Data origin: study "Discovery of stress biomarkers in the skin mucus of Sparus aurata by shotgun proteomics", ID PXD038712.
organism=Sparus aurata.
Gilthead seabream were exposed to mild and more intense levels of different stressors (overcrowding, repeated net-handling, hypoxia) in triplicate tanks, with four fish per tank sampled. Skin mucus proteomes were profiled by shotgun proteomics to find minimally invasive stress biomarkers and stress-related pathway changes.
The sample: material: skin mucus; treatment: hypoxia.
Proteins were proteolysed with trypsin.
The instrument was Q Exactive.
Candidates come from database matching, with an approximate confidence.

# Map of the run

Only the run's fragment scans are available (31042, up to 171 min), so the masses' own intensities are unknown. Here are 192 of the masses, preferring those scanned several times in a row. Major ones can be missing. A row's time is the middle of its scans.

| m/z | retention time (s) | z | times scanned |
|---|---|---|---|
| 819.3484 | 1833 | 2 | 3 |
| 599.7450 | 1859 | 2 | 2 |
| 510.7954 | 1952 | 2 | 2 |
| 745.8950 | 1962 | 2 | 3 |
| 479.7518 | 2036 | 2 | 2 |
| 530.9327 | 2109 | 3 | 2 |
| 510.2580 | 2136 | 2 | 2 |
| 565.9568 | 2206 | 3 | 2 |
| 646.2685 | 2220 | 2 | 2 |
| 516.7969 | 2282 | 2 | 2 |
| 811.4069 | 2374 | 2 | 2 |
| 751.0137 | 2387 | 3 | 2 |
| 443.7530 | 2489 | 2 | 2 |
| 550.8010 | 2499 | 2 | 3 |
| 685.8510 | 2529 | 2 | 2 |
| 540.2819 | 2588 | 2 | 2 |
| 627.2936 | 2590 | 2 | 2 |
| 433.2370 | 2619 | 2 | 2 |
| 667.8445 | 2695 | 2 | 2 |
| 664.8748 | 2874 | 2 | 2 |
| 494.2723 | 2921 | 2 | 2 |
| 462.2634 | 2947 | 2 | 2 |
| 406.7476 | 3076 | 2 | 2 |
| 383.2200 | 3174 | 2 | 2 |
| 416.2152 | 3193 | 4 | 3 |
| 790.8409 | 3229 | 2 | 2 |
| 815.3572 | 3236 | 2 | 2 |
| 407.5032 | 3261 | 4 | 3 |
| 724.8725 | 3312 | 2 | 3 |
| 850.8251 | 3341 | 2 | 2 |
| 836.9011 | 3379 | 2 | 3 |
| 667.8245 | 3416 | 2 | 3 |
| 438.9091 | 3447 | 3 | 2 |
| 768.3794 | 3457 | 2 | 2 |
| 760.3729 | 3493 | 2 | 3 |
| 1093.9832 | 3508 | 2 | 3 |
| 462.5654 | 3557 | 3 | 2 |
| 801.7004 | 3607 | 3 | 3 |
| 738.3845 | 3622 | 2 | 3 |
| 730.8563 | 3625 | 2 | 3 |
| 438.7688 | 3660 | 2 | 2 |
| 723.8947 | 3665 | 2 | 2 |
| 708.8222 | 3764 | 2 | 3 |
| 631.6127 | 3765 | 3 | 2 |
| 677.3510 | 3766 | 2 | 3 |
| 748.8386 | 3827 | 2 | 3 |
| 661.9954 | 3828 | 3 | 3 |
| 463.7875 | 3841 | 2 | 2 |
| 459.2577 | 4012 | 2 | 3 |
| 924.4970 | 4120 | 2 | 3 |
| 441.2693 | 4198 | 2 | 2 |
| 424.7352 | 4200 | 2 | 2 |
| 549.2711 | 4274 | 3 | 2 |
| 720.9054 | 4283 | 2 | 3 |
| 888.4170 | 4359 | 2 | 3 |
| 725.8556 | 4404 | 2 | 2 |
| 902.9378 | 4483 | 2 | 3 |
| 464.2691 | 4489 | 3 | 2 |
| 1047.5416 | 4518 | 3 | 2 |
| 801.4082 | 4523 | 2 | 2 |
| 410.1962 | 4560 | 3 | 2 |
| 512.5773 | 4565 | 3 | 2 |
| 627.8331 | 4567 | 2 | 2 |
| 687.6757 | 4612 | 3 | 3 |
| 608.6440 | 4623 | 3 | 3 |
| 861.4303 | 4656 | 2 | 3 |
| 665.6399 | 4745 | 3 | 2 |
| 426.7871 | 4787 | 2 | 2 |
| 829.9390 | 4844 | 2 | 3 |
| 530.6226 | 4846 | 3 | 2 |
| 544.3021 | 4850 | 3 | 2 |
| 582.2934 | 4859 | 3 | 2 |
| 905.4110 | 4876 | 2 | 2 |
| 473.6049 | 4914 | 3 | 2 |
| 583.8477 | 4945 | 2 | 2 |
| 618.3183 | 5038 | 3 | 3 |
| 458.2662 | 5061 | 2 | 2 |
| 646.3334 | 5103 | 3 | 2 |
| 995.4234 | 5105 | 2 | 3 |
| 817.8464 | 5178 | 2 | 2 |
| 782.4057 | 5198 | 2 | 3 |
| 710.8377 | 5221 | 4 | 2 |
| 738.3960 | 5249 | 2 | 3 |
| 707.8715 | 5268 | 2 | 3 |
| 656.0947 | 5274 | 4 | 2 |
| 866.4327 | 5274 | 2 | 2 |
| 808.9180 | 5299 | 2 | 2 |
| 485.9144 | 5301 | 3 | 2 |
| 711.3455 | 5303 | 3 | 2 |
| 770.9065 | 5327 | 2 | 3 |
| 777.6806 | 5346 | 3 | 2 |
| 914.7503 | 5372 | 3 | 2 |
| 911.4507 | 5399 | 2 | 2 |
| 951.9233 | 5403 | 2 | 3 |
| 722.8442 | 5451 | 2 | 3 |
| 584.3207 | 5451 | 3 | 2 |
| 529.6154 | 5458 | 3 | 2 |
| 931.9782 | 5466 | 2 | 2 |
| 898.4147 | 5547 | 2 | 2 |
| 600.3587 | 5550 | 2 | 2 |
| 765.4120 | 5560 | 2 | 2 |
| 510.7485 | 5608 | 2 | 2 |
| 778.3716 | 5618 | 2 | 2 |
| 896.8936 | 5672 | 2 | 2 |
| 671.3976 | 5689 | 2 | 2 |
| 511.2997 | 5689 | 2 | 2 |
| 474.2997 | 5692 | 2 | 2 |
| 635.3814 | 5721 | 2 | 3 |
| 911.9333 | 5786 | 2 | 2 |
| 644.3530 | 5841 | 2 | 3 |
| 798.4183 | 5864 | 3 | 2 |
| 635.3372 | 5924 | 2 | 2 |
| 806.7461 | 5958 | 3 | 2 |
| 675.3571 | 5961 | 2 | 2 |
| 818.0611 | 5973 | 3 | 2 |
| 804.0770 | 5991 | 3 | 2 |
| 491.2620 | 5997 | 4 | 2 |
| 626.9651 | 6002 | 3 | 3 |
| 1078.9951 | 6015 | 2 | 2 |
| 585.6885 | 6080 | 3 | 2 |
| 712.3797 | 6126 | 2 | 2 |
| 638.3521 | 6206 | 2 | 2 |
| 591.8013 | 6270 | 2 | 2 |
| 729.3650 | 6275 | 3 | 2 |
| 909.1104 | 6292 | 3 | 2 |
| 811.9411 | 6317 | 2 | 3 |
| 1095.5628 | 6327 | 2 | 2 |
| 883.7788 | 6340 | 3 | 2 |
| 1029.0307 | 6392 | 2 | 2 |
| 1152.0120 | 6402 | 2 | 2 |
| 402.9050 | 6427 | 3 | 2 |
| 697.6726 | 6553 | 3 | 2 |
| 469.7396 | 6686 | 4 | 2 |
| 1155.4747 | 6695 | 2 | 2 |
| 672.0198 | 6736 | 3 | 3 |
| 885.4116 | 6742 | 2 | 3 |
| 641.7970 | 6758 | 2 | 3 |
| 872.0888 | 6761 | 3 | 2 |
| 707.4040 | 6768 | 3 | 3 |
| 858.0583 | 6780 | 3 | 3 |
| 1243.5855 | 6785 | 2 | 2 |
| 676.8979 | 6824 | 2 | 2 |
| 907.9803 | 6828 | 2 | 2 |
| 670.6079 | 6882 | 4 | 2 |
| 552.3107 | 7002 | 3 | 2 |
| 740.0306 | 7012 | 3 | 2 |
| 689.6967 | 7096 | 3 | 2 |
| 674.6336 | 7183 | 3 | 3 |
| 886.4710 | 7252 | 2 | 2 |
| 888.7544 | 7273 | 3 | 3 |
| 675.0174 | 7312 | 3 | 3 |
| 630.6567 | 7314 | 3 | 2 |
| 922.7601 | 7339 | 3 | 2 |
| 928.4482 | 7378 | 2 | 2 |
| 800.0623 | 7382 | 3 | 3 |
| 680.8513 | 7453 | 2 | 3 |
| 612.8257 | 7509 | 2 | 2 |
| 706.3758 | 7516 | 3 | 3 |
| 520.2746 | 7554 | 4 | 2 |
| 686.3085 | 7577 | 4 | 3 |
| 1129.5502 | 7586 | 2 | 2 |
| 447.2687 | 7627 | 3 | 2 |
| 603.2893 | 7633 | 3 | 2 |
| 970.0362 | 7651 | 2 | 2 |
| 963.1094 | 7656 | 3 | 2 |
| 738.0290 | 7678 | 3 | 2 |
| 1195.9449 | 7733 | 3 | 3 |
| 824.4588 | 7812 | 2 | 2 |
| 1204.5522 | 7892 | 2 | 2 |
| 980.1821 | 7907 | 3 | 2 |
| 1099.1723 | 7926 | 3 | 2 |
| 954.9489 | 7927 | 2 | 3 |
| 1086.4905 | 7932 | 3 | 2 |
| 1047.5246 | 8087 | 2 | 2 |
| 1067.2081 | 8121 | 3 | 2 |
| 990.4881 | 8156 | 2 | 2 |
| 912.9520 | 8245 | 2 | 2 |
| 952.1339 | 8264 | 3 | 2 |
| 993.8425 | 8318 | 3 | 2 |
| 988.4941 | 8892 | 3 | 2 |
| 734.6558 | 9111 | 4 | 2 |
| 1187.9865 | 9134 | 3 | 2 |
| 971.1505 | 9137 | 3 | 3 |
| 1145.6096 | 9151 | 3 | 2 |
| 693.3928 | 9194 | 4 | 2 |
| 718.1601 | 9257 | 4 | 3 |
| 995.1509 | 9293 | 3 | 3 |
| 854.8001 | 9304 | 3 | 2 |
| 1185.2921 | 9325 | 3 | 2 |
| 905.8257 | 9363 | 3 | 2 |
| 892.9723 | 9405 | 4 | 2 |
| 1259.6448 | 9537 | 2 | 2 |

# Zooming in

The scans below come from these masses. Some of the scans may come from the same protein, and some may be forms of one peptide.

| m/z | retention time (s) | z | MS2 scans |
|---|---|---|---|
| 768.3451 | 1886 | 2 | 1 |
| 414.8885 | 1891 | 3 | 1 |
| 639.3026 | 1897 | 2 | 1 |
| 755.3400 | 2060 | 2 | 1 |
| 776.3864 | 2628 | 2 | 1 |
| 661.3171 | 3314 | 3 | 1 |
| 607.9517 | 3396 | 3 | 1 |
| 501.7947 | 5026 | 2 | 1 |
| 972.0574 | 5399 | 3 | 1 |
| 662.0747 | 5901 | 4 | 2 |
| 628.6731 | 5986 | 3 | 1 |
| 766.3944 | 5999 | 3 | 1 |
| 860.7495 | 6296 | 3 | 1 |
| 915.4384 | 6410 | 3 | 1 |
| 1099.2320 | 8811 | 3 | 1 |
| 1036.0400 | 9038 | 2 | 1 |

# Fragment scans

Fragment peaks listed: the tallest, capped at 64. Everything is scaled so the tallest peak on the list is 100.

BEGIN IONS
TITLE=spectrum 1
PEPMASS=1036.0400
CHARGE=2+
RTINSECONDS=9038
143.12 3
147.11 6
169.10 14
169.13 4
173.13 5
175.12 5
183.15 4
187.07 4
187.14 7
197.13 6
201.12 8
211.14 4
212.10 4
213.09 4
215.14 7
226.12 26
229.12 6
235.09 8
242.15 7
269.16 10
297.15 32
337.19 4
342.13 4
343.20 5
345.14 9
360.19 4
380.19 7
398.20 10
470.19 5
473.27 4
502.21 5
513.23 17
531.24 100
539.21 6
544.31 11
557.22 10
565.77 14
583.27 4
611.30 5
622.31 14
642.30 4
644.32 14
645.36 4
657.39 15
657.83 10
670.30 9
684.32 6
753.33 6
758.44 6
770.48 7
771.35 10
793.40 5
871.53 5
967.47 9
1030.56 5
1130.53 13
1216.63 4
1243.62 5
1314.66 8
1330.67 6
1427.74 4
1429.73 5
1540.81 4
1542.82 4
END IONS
Sequences that fit:
* SPDEGAITPVYLALLPAGATD (99%)
Protein: carbonyl reductase (NADPH) (CBR1, A0A671WT62)
Explained peaks: 531.24 y6 | 297.15 int. PAGA | 226.12 int. PAG | 513.23 y6-H2O | 657.39 int. PVYLAL | 644.32 y7 | 169.10 int. PA | 1130.53 b11 | 544.31 int. PVYLA | 771.35 b8 | 557.22 b6 | 398.20 int. PAGAT | 967.47 b10 | 345.14 y4-H2O | 670.30 b7 | 235.09 y2 | 1314.66 b13 | 187.14 int. IT-CO | 242.15 int. GAI | 215.14 int. IT | 197.13 int. PV | 539.21 b6-H2O | 753.33 b8-H2O | 470.19 int. PDEGA | 343.20 int. GAIT | 1243.62 b12 | 583.27 int. PDEGAI | 360.19 int. PVY | 642.30 a7 | 342.13 int. PDE | 187.07 int. EG | 169.13 int. PV-CO | 211.14 int. LP | 1540.81 b15 | 183.15 int. LP-CO | 1427.74 b14 | 473.27 int. PVYL | 213.09 int. PD

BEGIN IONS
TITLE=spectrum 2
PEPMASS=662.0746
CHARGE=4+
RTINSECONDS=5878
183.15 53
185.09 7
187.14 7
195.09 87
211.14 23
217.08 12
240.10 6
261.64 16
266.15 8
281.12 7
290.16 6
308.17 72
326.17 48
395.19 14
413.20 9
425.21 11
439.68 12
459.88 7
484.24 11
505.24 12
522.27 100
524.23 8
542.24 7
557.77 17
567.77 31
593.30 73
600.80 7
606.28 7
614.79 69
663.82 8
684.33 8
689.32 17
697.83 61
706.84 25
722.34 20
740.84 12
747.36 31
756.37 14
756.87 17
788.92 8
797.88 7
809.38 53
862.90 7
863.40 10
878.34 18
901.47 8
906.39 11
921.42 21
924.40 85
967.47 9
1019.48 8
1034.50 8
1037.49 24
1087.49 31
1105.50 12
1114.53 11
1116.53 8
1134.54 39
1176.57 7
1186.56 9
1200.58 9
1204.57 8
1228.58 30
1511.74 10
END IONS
Sequences that fit:
* GHLPDRYQFNPSVPLDSEAPSYR (99%)
Protein: Interferon-induced protein 44-like (LOC115591089, A0A671V4W5)
Explained peaks: 522.27 y4 | 195.09 b2 | 924.40 y8 | 593.30 y5 | 308.17 b3 | 614.79 b10^2 | 697.83 b12-H2O^2 | 183.15 int. LP-CO | 809.38 y7 | 326.17 int. LPD | 1134.54 y10 | 747.36 b13-H2O^2 | 567.77 y10^2 | 1228.58 b10 | 706.84 b12^2 | 1037.49 y9 | 211.14 int. LP | 722.34 y6 | 756.87 b13^2 13C | 557.77 b9^2 | 261.64 y4^2 | 756.37 b13^2 | 505.24 y4-NH3 | 217.08 int. SE | 1114.53 b9 | 425.21 y3 | 906.39 y8-H2O | 484.24 b8^2 | 1511.74 b13 | 967.47 b8 | 413.20 int. PLDS | 1200.58 a10 | 1116.53 y10-H2O | 1019.48 y9-H2O | 542.24 int. PLDSE | 185.09 int. PS | 606.28 b10-NH3^2 | 290.16 b3-H2O

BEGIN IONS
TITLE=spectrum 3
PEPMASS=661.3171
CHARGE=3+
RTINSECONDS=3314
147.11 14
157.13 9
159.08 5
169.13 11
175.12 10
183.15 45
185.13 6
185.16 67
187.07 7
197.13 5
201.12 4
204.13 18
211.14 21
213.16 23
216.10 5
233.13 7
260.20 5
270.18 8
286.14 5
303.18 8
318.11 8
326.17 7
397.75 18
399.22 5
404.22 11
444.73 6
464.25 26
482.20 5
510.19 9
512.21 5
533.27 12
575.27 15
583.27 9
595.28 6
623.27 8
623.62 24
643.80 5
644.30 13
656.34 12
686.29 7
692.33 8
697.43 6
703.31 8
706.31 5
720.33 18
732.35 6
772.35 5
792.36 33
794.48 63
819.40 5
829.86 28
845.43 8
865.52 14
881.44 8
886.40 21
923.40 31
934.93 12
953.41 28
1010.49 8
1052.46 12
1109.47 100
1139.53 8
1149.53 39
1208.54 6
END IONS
Sequences that fit:
* LPIDEQHPVGGC[+57.0215]TNPYGK (99%)
Protein: UDP-glucose 4-epimerase (GALE, A0A671YU19)
Explained peaks: 183.15 a2 | 1149.53 y11 | 829.86 y15^2 | 953.41 y9 | 464.25 y4 | 623.62 y17^3 | 886.40 y16^2 | 211.14 b2 | 720.33 int. PIDEQH | 204.13 y2 | 575.27 y11^2 | 147.11 y1 | 934.93 y17^2 | 510.19 int. DEQH | 583.27 int. PIDEQ | 326.17 int. PID | 643.80 y12^2 | 772.35 y14^2

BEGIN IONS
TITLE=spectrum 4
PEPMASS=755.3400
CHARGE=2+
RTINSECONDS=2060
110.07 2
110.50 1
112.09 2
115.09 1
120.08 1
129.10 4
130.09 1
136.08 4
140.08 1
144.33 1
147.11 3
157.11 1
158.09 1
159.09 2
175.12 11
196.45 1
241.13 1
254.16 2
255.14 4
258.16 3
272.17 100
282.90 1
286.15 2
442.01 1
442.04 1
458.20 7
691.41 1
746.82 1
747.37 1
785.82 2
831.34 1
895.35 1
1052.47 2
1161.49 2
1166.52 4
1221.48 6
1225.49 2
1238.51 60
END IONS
Sequences that fit:
* REGDIASC[+57.0215]YADPR (90%)
Protein: UDP-glucose 4-epimerase (GALE, A0A671YU19)
Explained peaks: 272.17 y2 | 1238.51 b11 | 175.12 y1 | 458.20 b4 | 1221.48 b11-NH3 | 255.14 y2-NH3 | 136.08 immonium Y | 286.15 b2 | 254.16 y2-H2O | 1052.47 y9 | 112.09 immonium R-NH3 | 158.09 y1-NH3 | 746.82 precursor-NH3^2 | 157.11 y1-H2O

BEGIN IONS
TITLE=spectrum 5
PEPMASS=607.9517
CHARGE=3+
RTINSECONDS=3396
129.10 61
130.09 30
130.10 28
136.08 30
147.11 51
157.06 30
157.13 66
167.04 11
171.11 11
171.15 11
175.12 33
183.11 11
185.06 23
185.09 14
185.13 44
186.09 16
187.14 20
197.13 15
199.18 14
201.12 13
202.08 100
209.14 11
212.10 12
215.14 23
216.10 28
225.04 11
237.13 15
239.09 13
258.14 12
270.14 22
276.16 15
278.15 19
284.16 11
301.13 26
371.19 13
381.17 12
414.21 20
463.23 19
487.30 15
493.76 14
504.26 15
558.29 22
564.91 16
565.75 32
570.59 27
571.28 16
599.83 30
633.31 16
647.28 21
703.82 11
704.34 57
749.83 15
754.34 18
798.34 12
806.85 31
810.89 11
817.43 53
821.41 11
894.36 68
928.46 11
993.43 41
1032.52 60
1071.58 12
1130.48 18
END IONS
Sequences that fit:
* SNLTLYHVSDNDGQMK (99%)
Protein: Advillin (AVIL, A0A671YD41)
Explained peaks: 202.08 b2 | 894.36 y8 | 129.10 y1-H2O | 147.11 y1 | 993.43 y9 | 565.75 y10^2 | 136.08 immonium Y | 130.09 y1-NH3 | 185.06 b2-NH3 | 647.28 y11^2 | 414.21 int. LYH | 278.15 y2 | 463.23 y4 | 1130.48 y10 | 754.34 y13^2 | 810.89 y14^2 | 703.82 y12^2

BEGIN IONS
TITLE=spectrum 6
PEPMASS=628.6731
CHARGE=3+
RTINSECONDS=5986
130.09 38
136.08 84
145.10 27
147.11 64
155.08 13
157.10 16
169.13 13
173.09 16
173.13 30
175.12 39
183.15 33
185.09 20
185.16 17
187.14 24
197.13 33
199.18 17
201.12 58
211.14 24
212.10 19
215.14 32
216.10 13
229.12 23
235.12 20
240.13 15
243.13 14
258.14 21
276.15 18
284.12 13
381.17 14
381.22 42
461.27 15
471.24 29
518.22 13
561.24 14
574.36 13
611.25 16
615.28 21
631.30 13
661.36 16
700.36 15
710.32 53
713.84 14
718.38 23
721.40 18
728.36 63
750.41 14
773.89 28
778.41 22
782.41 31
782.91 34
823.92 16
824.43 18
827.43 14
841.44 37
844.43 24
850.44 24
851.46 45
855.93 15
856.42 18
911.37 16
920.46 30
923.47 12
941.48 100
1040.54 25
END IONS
Sequences that fit:
* MAVDHGVPLITNYQVVK (90%)
Protein: Carbamoyl-phosphate synthase [ammonia], mitochondrial (CPS1, A0A671W8B0)
Explained peaks: 136.08 immonium Y | 147.11 y1 | 710.32 b7 | 851.46 y7 | 130.09 y1-NH3 | 920.46 b9 | 173.13 y3^2 | 611.25 b6 | 750.41 y6
Looks chimeric with: LPPGEYAIVPSTFQPHK, 3+, precursor 627.67. Ions: 211.14 b2 | 381.22 y3 | 728.36 b7 | 841.44 b8 | 844.43 y7 | 941.48 y8 | 1040.54 y9

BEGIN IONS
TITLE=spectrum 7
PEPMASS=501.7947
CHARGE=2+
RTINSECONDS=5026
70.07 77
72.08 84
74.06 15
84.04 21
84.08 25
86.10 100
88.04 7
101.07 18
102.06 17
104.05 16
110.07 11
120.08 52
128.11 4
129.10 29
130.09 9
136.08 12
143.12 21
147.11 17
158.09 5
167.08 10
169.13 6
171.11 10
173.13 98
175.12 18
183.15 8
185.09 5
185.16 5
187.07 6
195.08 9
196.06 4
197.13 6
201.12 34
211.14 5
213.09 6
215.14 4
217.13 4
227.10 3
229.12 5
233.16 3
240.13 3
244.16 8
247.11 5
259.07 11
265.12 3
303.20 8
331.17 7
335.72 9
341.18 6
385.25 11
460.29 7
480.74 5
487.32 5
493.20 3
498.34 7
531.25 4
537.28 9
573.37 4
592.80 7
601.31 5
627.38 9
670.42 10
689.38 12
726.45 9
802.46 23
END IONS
Sequences that fit:
* TVLSDALGVK (99%)
Protein: Uncharacterized LOC115595801 (LOC115595801, A0A671WA99)
Explained peaks: 86.10 immonium L/I | 173.13 a2 | 72.08 immonium V | 201.12 b2 | 129.10 y1-H2O | 84.08 immonium K-NH3 | 802.46 y8 | 143.12 int. LG-CO | 147.11 y1 | 74.06 a1 | 689.38 y7 | 171.11 int. LG | 130.09 y1-NH3 | 244.16 y5^2 | 303.20 y3 | 88.04 immonium D | 187.07 int. DA | 487.32 y5

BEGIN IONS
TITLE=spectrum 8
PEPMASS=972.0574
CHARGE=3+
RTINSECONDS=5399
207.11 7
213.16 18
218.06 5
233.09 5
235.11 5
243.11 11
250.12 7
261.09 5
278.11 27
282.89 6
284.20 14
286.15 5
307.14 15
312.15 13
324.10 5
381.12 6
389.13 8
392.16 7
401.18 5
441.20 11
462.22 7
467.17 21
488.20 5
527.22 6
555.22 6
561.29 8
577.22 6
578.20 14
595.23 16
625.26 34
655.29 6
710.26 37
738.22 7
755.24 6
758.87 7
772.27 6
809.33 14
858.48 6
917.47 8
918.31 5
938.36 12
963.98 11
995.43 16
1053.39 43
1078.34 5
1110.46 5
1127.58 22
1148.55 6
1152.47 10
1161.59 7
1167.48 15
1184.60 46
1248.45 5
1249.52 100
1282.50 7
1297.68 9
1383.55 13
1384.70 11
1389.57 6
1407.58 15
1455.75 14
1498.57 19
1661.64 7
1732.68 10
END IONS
Sequences that fit:
* YNNYGC[+57.0215]YC[+57.0215]GLGGQGTPVDEVDQC[+57.0215]C[+57.0215]K (99%)
Protein: Phospholipase A2 (LOC115582201, A0A671U4Y5)
Explained peaks: 1249.52 y10 | 1053.39 y8 | 710.26 y5 | 625.26 y10^2 | 278.11 b2 | 467.17 y3 | 595.23 y4 | 1407.58 y12 | 307.14 y2 | 578.20 y4-NH3 | 809.33 y6 | 312.15 int. PVD | 938.36 y7 | 441.20 int. PVDE | 243.11 int. GGQ | 1152.47 y9 | 392.16 b3 | 250.12 a2 | 577.22 y4-H2O | 381.12 int. YGC[+57.0215] | 655.29 int. PVDEVD | 527.22 a4 | 555.22 b4 | 1389.57 y12-H2O | 755.24 b6-NH3 | 772.27 b6 | 918.31 b7-NH3 | 261.09 b2-NH3 | 218.06 int. GC[+57.0215] | 324.10 int. C[+57.0215]Y | 1078.34 b8-NH3 | 1248.45 b10-NH3
Looks chimeric with: LVAYDTDGDGDFDVEDAK, 2+, precursor 972.92. Ions: 213.16 b2 | 284.20 b3 | 462.22 y4 | 561.29 y5 | 995.43 y9 | 1110.46 y10 | 1167.48 y11 | 1282.50 y12 | 1383.55 y13 | 1498.57 y14 | 1661.64 y15 | 1732.68 y16

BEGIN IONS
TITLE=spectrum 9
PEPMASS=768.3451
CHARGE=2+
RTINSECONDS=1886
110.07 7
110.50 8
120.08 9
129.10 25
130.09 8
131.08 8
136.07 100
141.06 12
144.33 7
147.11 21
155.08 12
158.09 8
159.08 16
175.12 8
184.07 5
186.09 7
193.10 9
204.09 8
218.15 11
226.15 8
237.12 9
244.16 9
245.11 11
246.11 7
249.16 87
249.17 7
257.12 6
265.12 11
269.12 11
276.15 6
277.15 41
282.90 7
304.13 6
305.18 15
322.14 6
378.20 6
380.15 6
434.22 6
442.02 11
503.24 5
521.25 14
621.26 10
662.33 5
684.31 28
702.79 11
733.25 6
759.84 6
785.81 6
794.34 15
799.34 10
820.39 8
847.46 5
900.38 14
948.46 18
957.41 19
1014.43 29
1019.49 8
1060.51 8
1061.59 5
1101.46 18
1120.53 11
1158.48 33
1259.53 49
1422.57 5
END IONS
Sequences that fit:
* IYTGSGGTDYSESAK (99%)
Protein: Ig-like domain-containing protein (A0A671WY18)
Explained peaks: 136.07 immonium Y | 249.16 a2 | 1259.53 y13 | 277.15 b2 | 1158.48 y12 | 1014.43 y10 | 684.31 y6 | 129.10 y1-H2O | 147.11 y1 | 957.41 y9 | 1101.46 y11 | 159.08 int. TG | 305.18 y3 | 521.25 y5 | 900.38 y8 | 141.06 int. TG-H2O | 265.12 int. YT | 218.15 y2 | 702.79 y14-H2O^2 | 621.26 y13-H2O^2 | 799.34 y7 | 237.12 int. YT-CO | 131.08 int. TG-CO | 130.09 y1-NH3 | 246.11 int. TGS | 378.20 b3 | 434.22 y4 | 304.13 int. YTG-H2O | 322.14 int. YTG | 503.24 y5-H2O

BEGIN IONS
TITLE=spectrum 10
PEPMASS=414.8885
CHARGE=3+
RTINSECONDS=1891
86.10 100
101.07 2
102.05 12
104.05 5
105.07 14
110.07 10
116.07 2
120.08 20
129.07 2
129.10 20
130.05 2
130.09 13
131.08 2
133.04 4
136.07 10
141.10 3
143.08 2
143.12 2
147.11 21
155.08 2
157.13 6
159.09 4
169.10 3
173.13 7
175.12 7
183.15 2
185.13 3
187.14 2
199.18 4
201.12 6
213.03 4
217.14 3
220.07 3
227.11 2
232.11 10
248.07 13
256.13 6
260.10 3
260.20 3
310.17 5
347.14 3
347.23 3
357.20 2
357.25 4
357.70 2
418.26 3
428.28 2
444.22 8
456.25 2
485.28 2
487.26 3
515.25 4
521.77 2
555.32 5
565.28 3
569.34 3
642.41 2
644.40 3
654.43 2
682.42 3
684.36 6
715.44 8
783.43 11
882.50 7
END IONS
Sequences that fit:
* ISC[+57.0215]VVEHASLK (99%)
Protein: HLA class II histocompatibility antigen, DRB1-4 beta chain-like (LOC115577687, A0A671TU64)
Explained peaks: 86.10 immonium L/I | 147.11 y1 | 129.10 y1-H2O | 248.07 int. SC[+57.0215] | 130.09 y1-NH3 | 102.05 immonium E | 783.43 y7 | 110.07 immonium H | 232.11 int. C[+57.0215]V-CO | 882.50 y8 | 173.13 a2 | 684.36 y6 | 201.12 b2 | 555.32 y5 | 133.04 immonium C(cam) | 418.26 y4 | 260.20 y2 | 347.14 int. SC[+57.0215]V | 565.28 y10^2 | 220.07 int. SC[+57.0215]-CO | 260.10 int. C[+57.0215]V | 347.23 y3 | 521.77 y9^2
Looks chimeric with: IADRIIK, 2+, precursor 414.77. Ions: 185.13 b2 | 456.25 b4 | 569.34 b5 | 644.40 y5 | 682.42 b6 | 715.44 y6

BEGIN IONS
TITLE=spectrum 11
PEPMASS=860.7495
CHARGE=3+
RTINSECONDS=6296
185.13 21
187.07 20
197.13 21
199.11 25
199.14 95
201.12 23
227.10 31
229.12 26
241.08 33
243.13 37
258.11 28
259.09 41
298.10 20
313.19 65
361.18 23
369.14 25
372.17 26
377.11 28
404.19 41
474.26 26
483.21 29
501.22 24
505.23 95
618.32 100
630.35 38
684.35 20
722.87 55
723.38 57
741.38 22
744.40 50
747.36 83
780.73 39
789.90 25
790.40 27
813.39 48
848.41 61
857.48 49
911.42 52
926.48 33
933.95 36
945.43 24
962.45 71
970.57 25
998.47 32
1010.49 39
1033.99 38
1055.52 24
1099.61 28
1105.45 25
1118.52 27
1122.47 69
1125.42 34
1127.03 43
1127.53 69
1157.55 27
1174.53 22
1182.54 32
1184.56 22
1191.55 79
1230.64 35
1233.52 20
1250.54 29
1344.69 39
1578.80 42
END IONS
Sequences that fit:
* VVEGEAESNSPHNMEILNGVLGER (99%)
Protein: Advillin (AVIL, A0A671YD41)
Explained peaks: 199.14 b2 | 1191.55 y22^2 | 1127.53 y21^2 13C | 744.40 y7 | 857.48 y8 | 1127.03 y21^2 | 1578.80 y14 | 1344.69 y12 | 630.35 y6 | 1033.99 y19^2 | 933.95 y17^2 | 1230.64 y11 | 998.47 y18^2 | 1182.54 y22-H2O^2 | 258.11 int. GEA | 1099.61 y10 | 790.40 y14^2 13C | 1118.52 y21-NH3^2 | 474.26 y4 | 970.57 y9 | 789.90 y14^2 | 361.18 y3 | 741.38 y13^2

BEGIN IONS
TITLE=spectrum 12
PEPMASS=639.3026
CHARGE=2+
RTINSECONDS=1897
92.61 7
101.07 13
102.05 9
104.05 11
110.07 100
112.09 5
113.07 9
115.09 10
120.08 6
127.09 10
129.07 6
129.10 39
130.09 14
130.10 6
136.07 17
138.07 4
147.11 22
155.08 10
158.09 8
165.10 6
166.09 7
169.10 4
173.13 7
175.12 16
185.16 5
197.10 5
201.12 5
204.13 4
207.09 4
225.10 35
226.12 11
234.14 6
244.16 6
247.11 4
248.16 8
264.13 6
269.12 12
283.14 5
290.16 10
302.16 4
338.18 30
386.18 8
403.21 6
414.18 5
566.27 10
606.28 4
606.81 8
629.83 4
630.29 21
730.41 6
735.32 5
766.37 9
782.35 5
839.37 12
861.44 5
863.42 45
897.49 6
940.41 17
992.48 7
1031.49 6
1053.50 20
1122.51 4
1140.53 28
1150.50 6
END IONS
Sequences that fit:
* HSLTGSEYPMR (99%)
Protein: Galactokinase (galk1, A0A671VEI1)
Explained peaks: 110.07 immonium H | 225.10 b2 | 338.18 b3 | 1140.53 y10 | 630.29 precursor-H2O^2 | 1053.50 y9 | 940.41 y8 | 136.07 immonium Y | 175.12 y1 | 839.37 y7 | 104.05 immonium M | 566.27 y4 | 102.05 immonium E | 158.09 y1-NH3 | 386.18 y3-NH3 | 173.13 int. SL-CO | 403.21 y3 | 782.35 y6 | 112.09 immonium R-NH3 | 201.12 int. SL | 283.14 b6-H2O^2 | 197.10 a2 | 1122.51 y10-H2O | 207.09 b2-H2O

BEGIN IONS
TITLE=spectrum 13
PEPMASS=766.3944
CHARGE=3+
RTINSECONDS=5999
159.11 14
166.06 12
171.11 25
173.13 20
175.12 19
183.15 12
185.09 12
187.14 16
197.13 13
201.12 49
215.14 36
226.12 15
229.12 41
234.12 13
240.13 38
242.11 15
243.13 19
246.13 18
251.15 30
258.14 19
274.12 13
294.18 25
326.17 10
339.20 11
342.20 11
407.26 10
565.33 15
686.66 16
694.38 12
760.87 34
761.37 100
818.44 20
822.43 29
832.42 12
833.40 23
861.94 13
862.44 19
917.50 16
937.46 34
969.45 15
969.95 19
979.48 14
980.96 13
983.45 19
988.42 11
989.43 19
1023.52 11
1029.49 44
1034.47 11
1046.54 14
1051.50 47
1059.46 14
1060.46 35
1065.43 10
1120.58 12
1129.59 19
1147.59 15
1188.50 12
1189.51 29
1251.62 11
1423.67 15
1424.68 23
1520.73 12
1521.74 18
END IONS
Sequences that fit:
* KYPITTNVETVNDGAESALFK (99%)
Protein: Advillin (AVIL, A0A671YD41)
Explained peaks: 1051.50 y10 | 937.46 y9 | 822.43 y8 | 294.18 y2 | 818.44 b7 | 1129.59 b10-H2O | 917.50 b8 | 565.33 y5 | 1147.59 b10 | 1046.54 b9 | 694.38 y6 | 1251.62 y12 | 1034.47 y10-NH3 | 407.26 y3

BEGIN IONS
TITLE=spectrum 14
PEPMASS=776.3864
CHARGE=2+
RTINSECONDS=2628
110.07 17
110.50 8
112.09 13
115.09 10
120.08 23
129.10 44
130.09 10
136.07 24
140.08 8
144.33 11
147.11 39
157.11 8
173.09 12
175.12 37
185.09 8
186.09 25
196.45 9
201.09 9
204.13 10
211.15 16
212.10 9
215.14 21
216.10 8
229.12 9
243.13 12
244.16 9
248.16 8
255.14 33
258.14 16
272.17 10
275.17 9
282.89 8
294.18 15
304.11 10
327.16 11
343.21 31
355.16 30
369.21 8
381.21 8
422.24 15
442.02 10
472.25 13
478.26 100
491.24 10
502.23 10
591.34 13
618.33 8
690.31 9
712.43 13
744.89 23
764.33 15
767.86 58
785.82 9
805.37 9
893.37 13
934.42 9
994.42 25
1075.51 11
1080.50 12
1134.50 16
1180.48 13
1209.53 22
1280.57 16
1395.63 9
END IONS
Sequences that fit:
* RVYAQEFGEEAPR (90%)
Protein: Galactokinase (galk1, A0A671VEI1)
Explained peaks: 767.86 precursor-NH3^2 | 175.12 y1 | 255.14 y2-NH3 | 343.21 y3 | 136.07 immonium Y | 120.08 immonium F | 1209.53 b10 | 1280.57 b11 | 472.25 y4 | 112.09 immonium R-NH3 | 1080.50 b9 | 272.17 y2 | 1395.63 y12 | 934.42 y8 | 805.37 y7 | 157.11 y1-H2O | 618.33 b5
Looks chimeric with: ELEDATESADAMNR, 2+, precursor 776.33. Ions: 243.13 b2 | 491.24 y4 | 764.33 y7 | 893.37 y8 | 994.42 y9 | 1180.48 y11

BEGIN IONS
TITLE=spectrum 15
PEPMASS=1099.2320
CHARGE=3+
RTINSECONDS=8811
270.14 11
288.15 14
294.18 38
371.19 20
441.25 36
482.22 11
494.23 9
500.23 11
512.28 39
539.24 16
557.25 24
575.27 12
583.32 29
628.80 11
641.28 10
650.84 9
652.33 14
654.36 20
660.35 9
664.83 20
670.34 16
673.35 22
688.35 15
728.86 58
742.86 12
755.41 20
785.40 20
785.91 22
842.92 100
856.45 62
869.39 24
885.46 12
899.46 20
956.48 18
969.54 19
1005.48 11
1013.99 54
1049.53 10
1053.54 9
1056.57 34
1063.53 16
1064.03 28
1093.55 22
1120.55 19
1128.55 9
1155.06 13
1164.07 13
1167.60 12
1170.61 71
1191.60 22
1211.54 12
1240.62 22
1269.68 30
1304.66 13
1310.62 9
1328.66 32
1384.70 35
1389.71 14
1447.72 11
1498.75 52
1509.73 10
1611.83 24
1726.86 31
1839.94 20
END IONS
Sequences that fit:
* SLSTEGLKPMFHQLDINDVNSITTAAAFFK (99%)
Protein: carbonyl reductase (NADPH) (CBR1, A0A671WT62)
Explained peaks: 842.92 b15^2 | 1170.61 y11 | 856.45 y8 | 728.86 b13^2 | 1013.99 b18^2 | 1498.75 y14 | 512.28 y4 | 294.18 y2 | 441.25 y3 | 1384.70 y13 | 1056.57 y10 | 1328.66 b12 | 1726.86 y16 | 1269.68 y12 | 583.32 y5 | 1064.03 b19^2 13C | 1611.83 y15 | 557.25 b6-H2O | 1240.62 y22^2 | 1093.55 precursor-NH3^3 | 1191.60 b11 | 785.91 b14^2 13C | 755.41 y7 | 654.36 y6 | 785.40 b14^2 | 664.83 b12^2 | 1839.94 y17 | 899.46 b16^2 | 371.19 b4-H2O | 969.54 y9 | 1120.55 b20^2 | 956.48 b17^2 | 670.34 b7-H2O | 1063.53 b19^2 | 688.35 b7 | 1389.71 y25^2 | 288.15 b3 | 1304.66 y23^2 | 1164.07 b21^2 | 1155.06 b21-H2O^2 | 575.27 b6 | 1005.48 b18-NH3^2 | 500.23 b5-H2O | 270.14 b3-H2O | 641.28 int. PMFHQ | 660.35 a7 | 494.23 int. HQLD

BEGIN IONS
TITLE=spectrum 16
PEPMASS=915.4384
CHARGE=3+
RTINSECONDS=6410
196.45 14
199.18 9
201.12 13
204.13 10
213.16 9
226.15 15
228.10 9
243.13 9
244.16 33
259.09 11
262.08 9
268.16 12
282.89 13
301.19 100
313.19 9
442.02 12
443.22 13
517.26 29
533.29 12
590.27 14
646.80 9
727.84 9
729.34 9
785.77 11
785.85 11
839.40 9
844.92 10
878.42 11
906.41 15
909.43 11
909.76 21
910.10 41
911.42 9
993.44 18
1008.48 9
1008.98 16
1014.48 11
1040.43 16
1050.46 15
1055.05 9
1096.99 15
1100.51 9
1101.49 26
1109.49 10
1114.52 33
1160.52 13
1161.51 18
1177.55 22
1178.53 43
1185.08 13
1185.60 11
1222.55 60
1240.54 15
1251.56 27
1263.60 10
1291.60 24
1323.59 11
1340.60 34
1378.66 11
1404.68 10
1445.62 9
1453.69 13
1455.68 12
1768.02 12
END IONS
Sequences that fit:
* LRDFMNESGQLIYYERPDTDGPK (99%)
Protein: Uncharacterized LOC115595801 (LOC115595801, A0A671WA99)
Explained peaks: 301.19 y3 | 1222.55 b20^2 | 910.10 precursor-NH3^3 13C | 1340.60 y11 | 244.16 y2 | 1114.52 b18^2 | 517.26 y5 | 1291.60 b11 | 1177.55 y10 | 909.76 precursor-NH3^3 | 993.44 b8 | 1008.98 b16^2 13C | 906.41 b7 | 1050.46 b9 | 226.15 y2-H2O | 1453.69 y12 | 1160.52 b10-H2O | 443.22 y8^2 | 1014.48 y9 | 1323.59 y11-NH3 | 878.42 a7 | 909.43 precursor-H2O^3 | 1404.68 b12 | 1263.60 a11 | 1008.48 b16^2 | 729.34 y7 | 839.40 y14-NH3^2

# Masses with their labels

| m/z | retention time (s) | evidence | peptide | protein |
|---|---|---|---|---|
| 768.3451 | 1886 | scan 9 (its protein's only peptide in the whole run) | IYTGSGGTDYSESAK | Ig-like domain-containing protein (A0A671WY18) (rests on one peptide) |
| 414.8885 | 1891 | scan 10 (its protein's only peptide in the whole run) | ISC[+57.0215]VVEHASLK | HLA class II histocompatibility antigen, DRB1-4 beta chain-like (A0A671TU64) (rests on one peptide) |
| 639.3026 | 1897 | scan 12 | HSLTGSEYPMR | galk1 |
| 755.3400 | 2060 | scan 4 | REGDIASC[+57.0215]YADPR | GALE |
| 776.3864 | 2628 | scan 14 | RVYAQEFGEEAPR | galk1 |
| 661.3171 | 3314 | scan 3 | LPIDEQHPVGGC[+57.0215]TNPYGK | GALE |
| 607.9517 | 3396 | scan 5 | SNLTLYHVSDNDGQMK | AVIL |
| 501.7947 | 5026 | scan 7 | TVLSDALGVK | Uncharacterized LOC115595801 (A0A671WA99) |
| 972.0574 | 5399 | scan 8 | YNNYGC[+57.0215]YC[+57.0215]GLGGQGTPVDEVDQC[+57.0215]C[+57.0215]K | Phospholipase A2 (A0A671U4Y5) |
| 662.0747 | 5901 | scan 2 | GHLPDRYQFNPSVPLDSEAPSYR | Interferon-induced protein 44-like (A0A671V4W5) |
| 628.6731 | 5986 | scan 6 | MAVDHGVPLITNYQVVK | CPS1 |
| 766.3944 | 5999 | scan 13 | KYPITTNVETVNDGAESALFK | AVIL |
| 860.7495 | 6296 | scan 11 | VVEGEAESNSPHNMEILNGVLGER | AVIL |
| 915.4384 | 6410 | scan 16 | LRDFMNESGQLIYYERPDTDGPK | Uncharacterized LOC115595801 (A0A671WA99) |
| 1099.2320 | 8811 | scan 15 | SLSTEGLKPMFHQLDINDVNSITTAAAFFK | CBR1 |
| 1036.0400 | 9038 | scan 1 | SPDEGAITPVYLALLPAGATD | CBR1 |

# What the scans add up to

- Scans 1 and 15: 2 peptides of carbonyl reductase (NADPH) (CBR1, A0A671WT62). These scans cover residues 47-76 and 241-261 of its 275 residues.
- Scans 3 and 4: 2 peptides of UDP-glucose 4-epimerase (GALE, A0A671YU19). These scans cover residues 142-159 and 300-312 of its 363 residues.
- Scans 5, 11 and 13: 3 peptides of Advillin (AVIL, A0A671YD41). These scans cover residues 204-227, 246-261 and 318-338 of its 822 residues.
- Scans 7 and 16: 2 peptides of Uncharacterized LOC115595801 (LOC115595801, A0A671WA99). These scans cover residues 112-134 and 151-160 of its 238 residues.
- Scans 12 and 14: 2 peptides of Galactokinase (galk1, A0A671VEI1). These scans cover residues 17-29 and 229-239 of its 393 residues.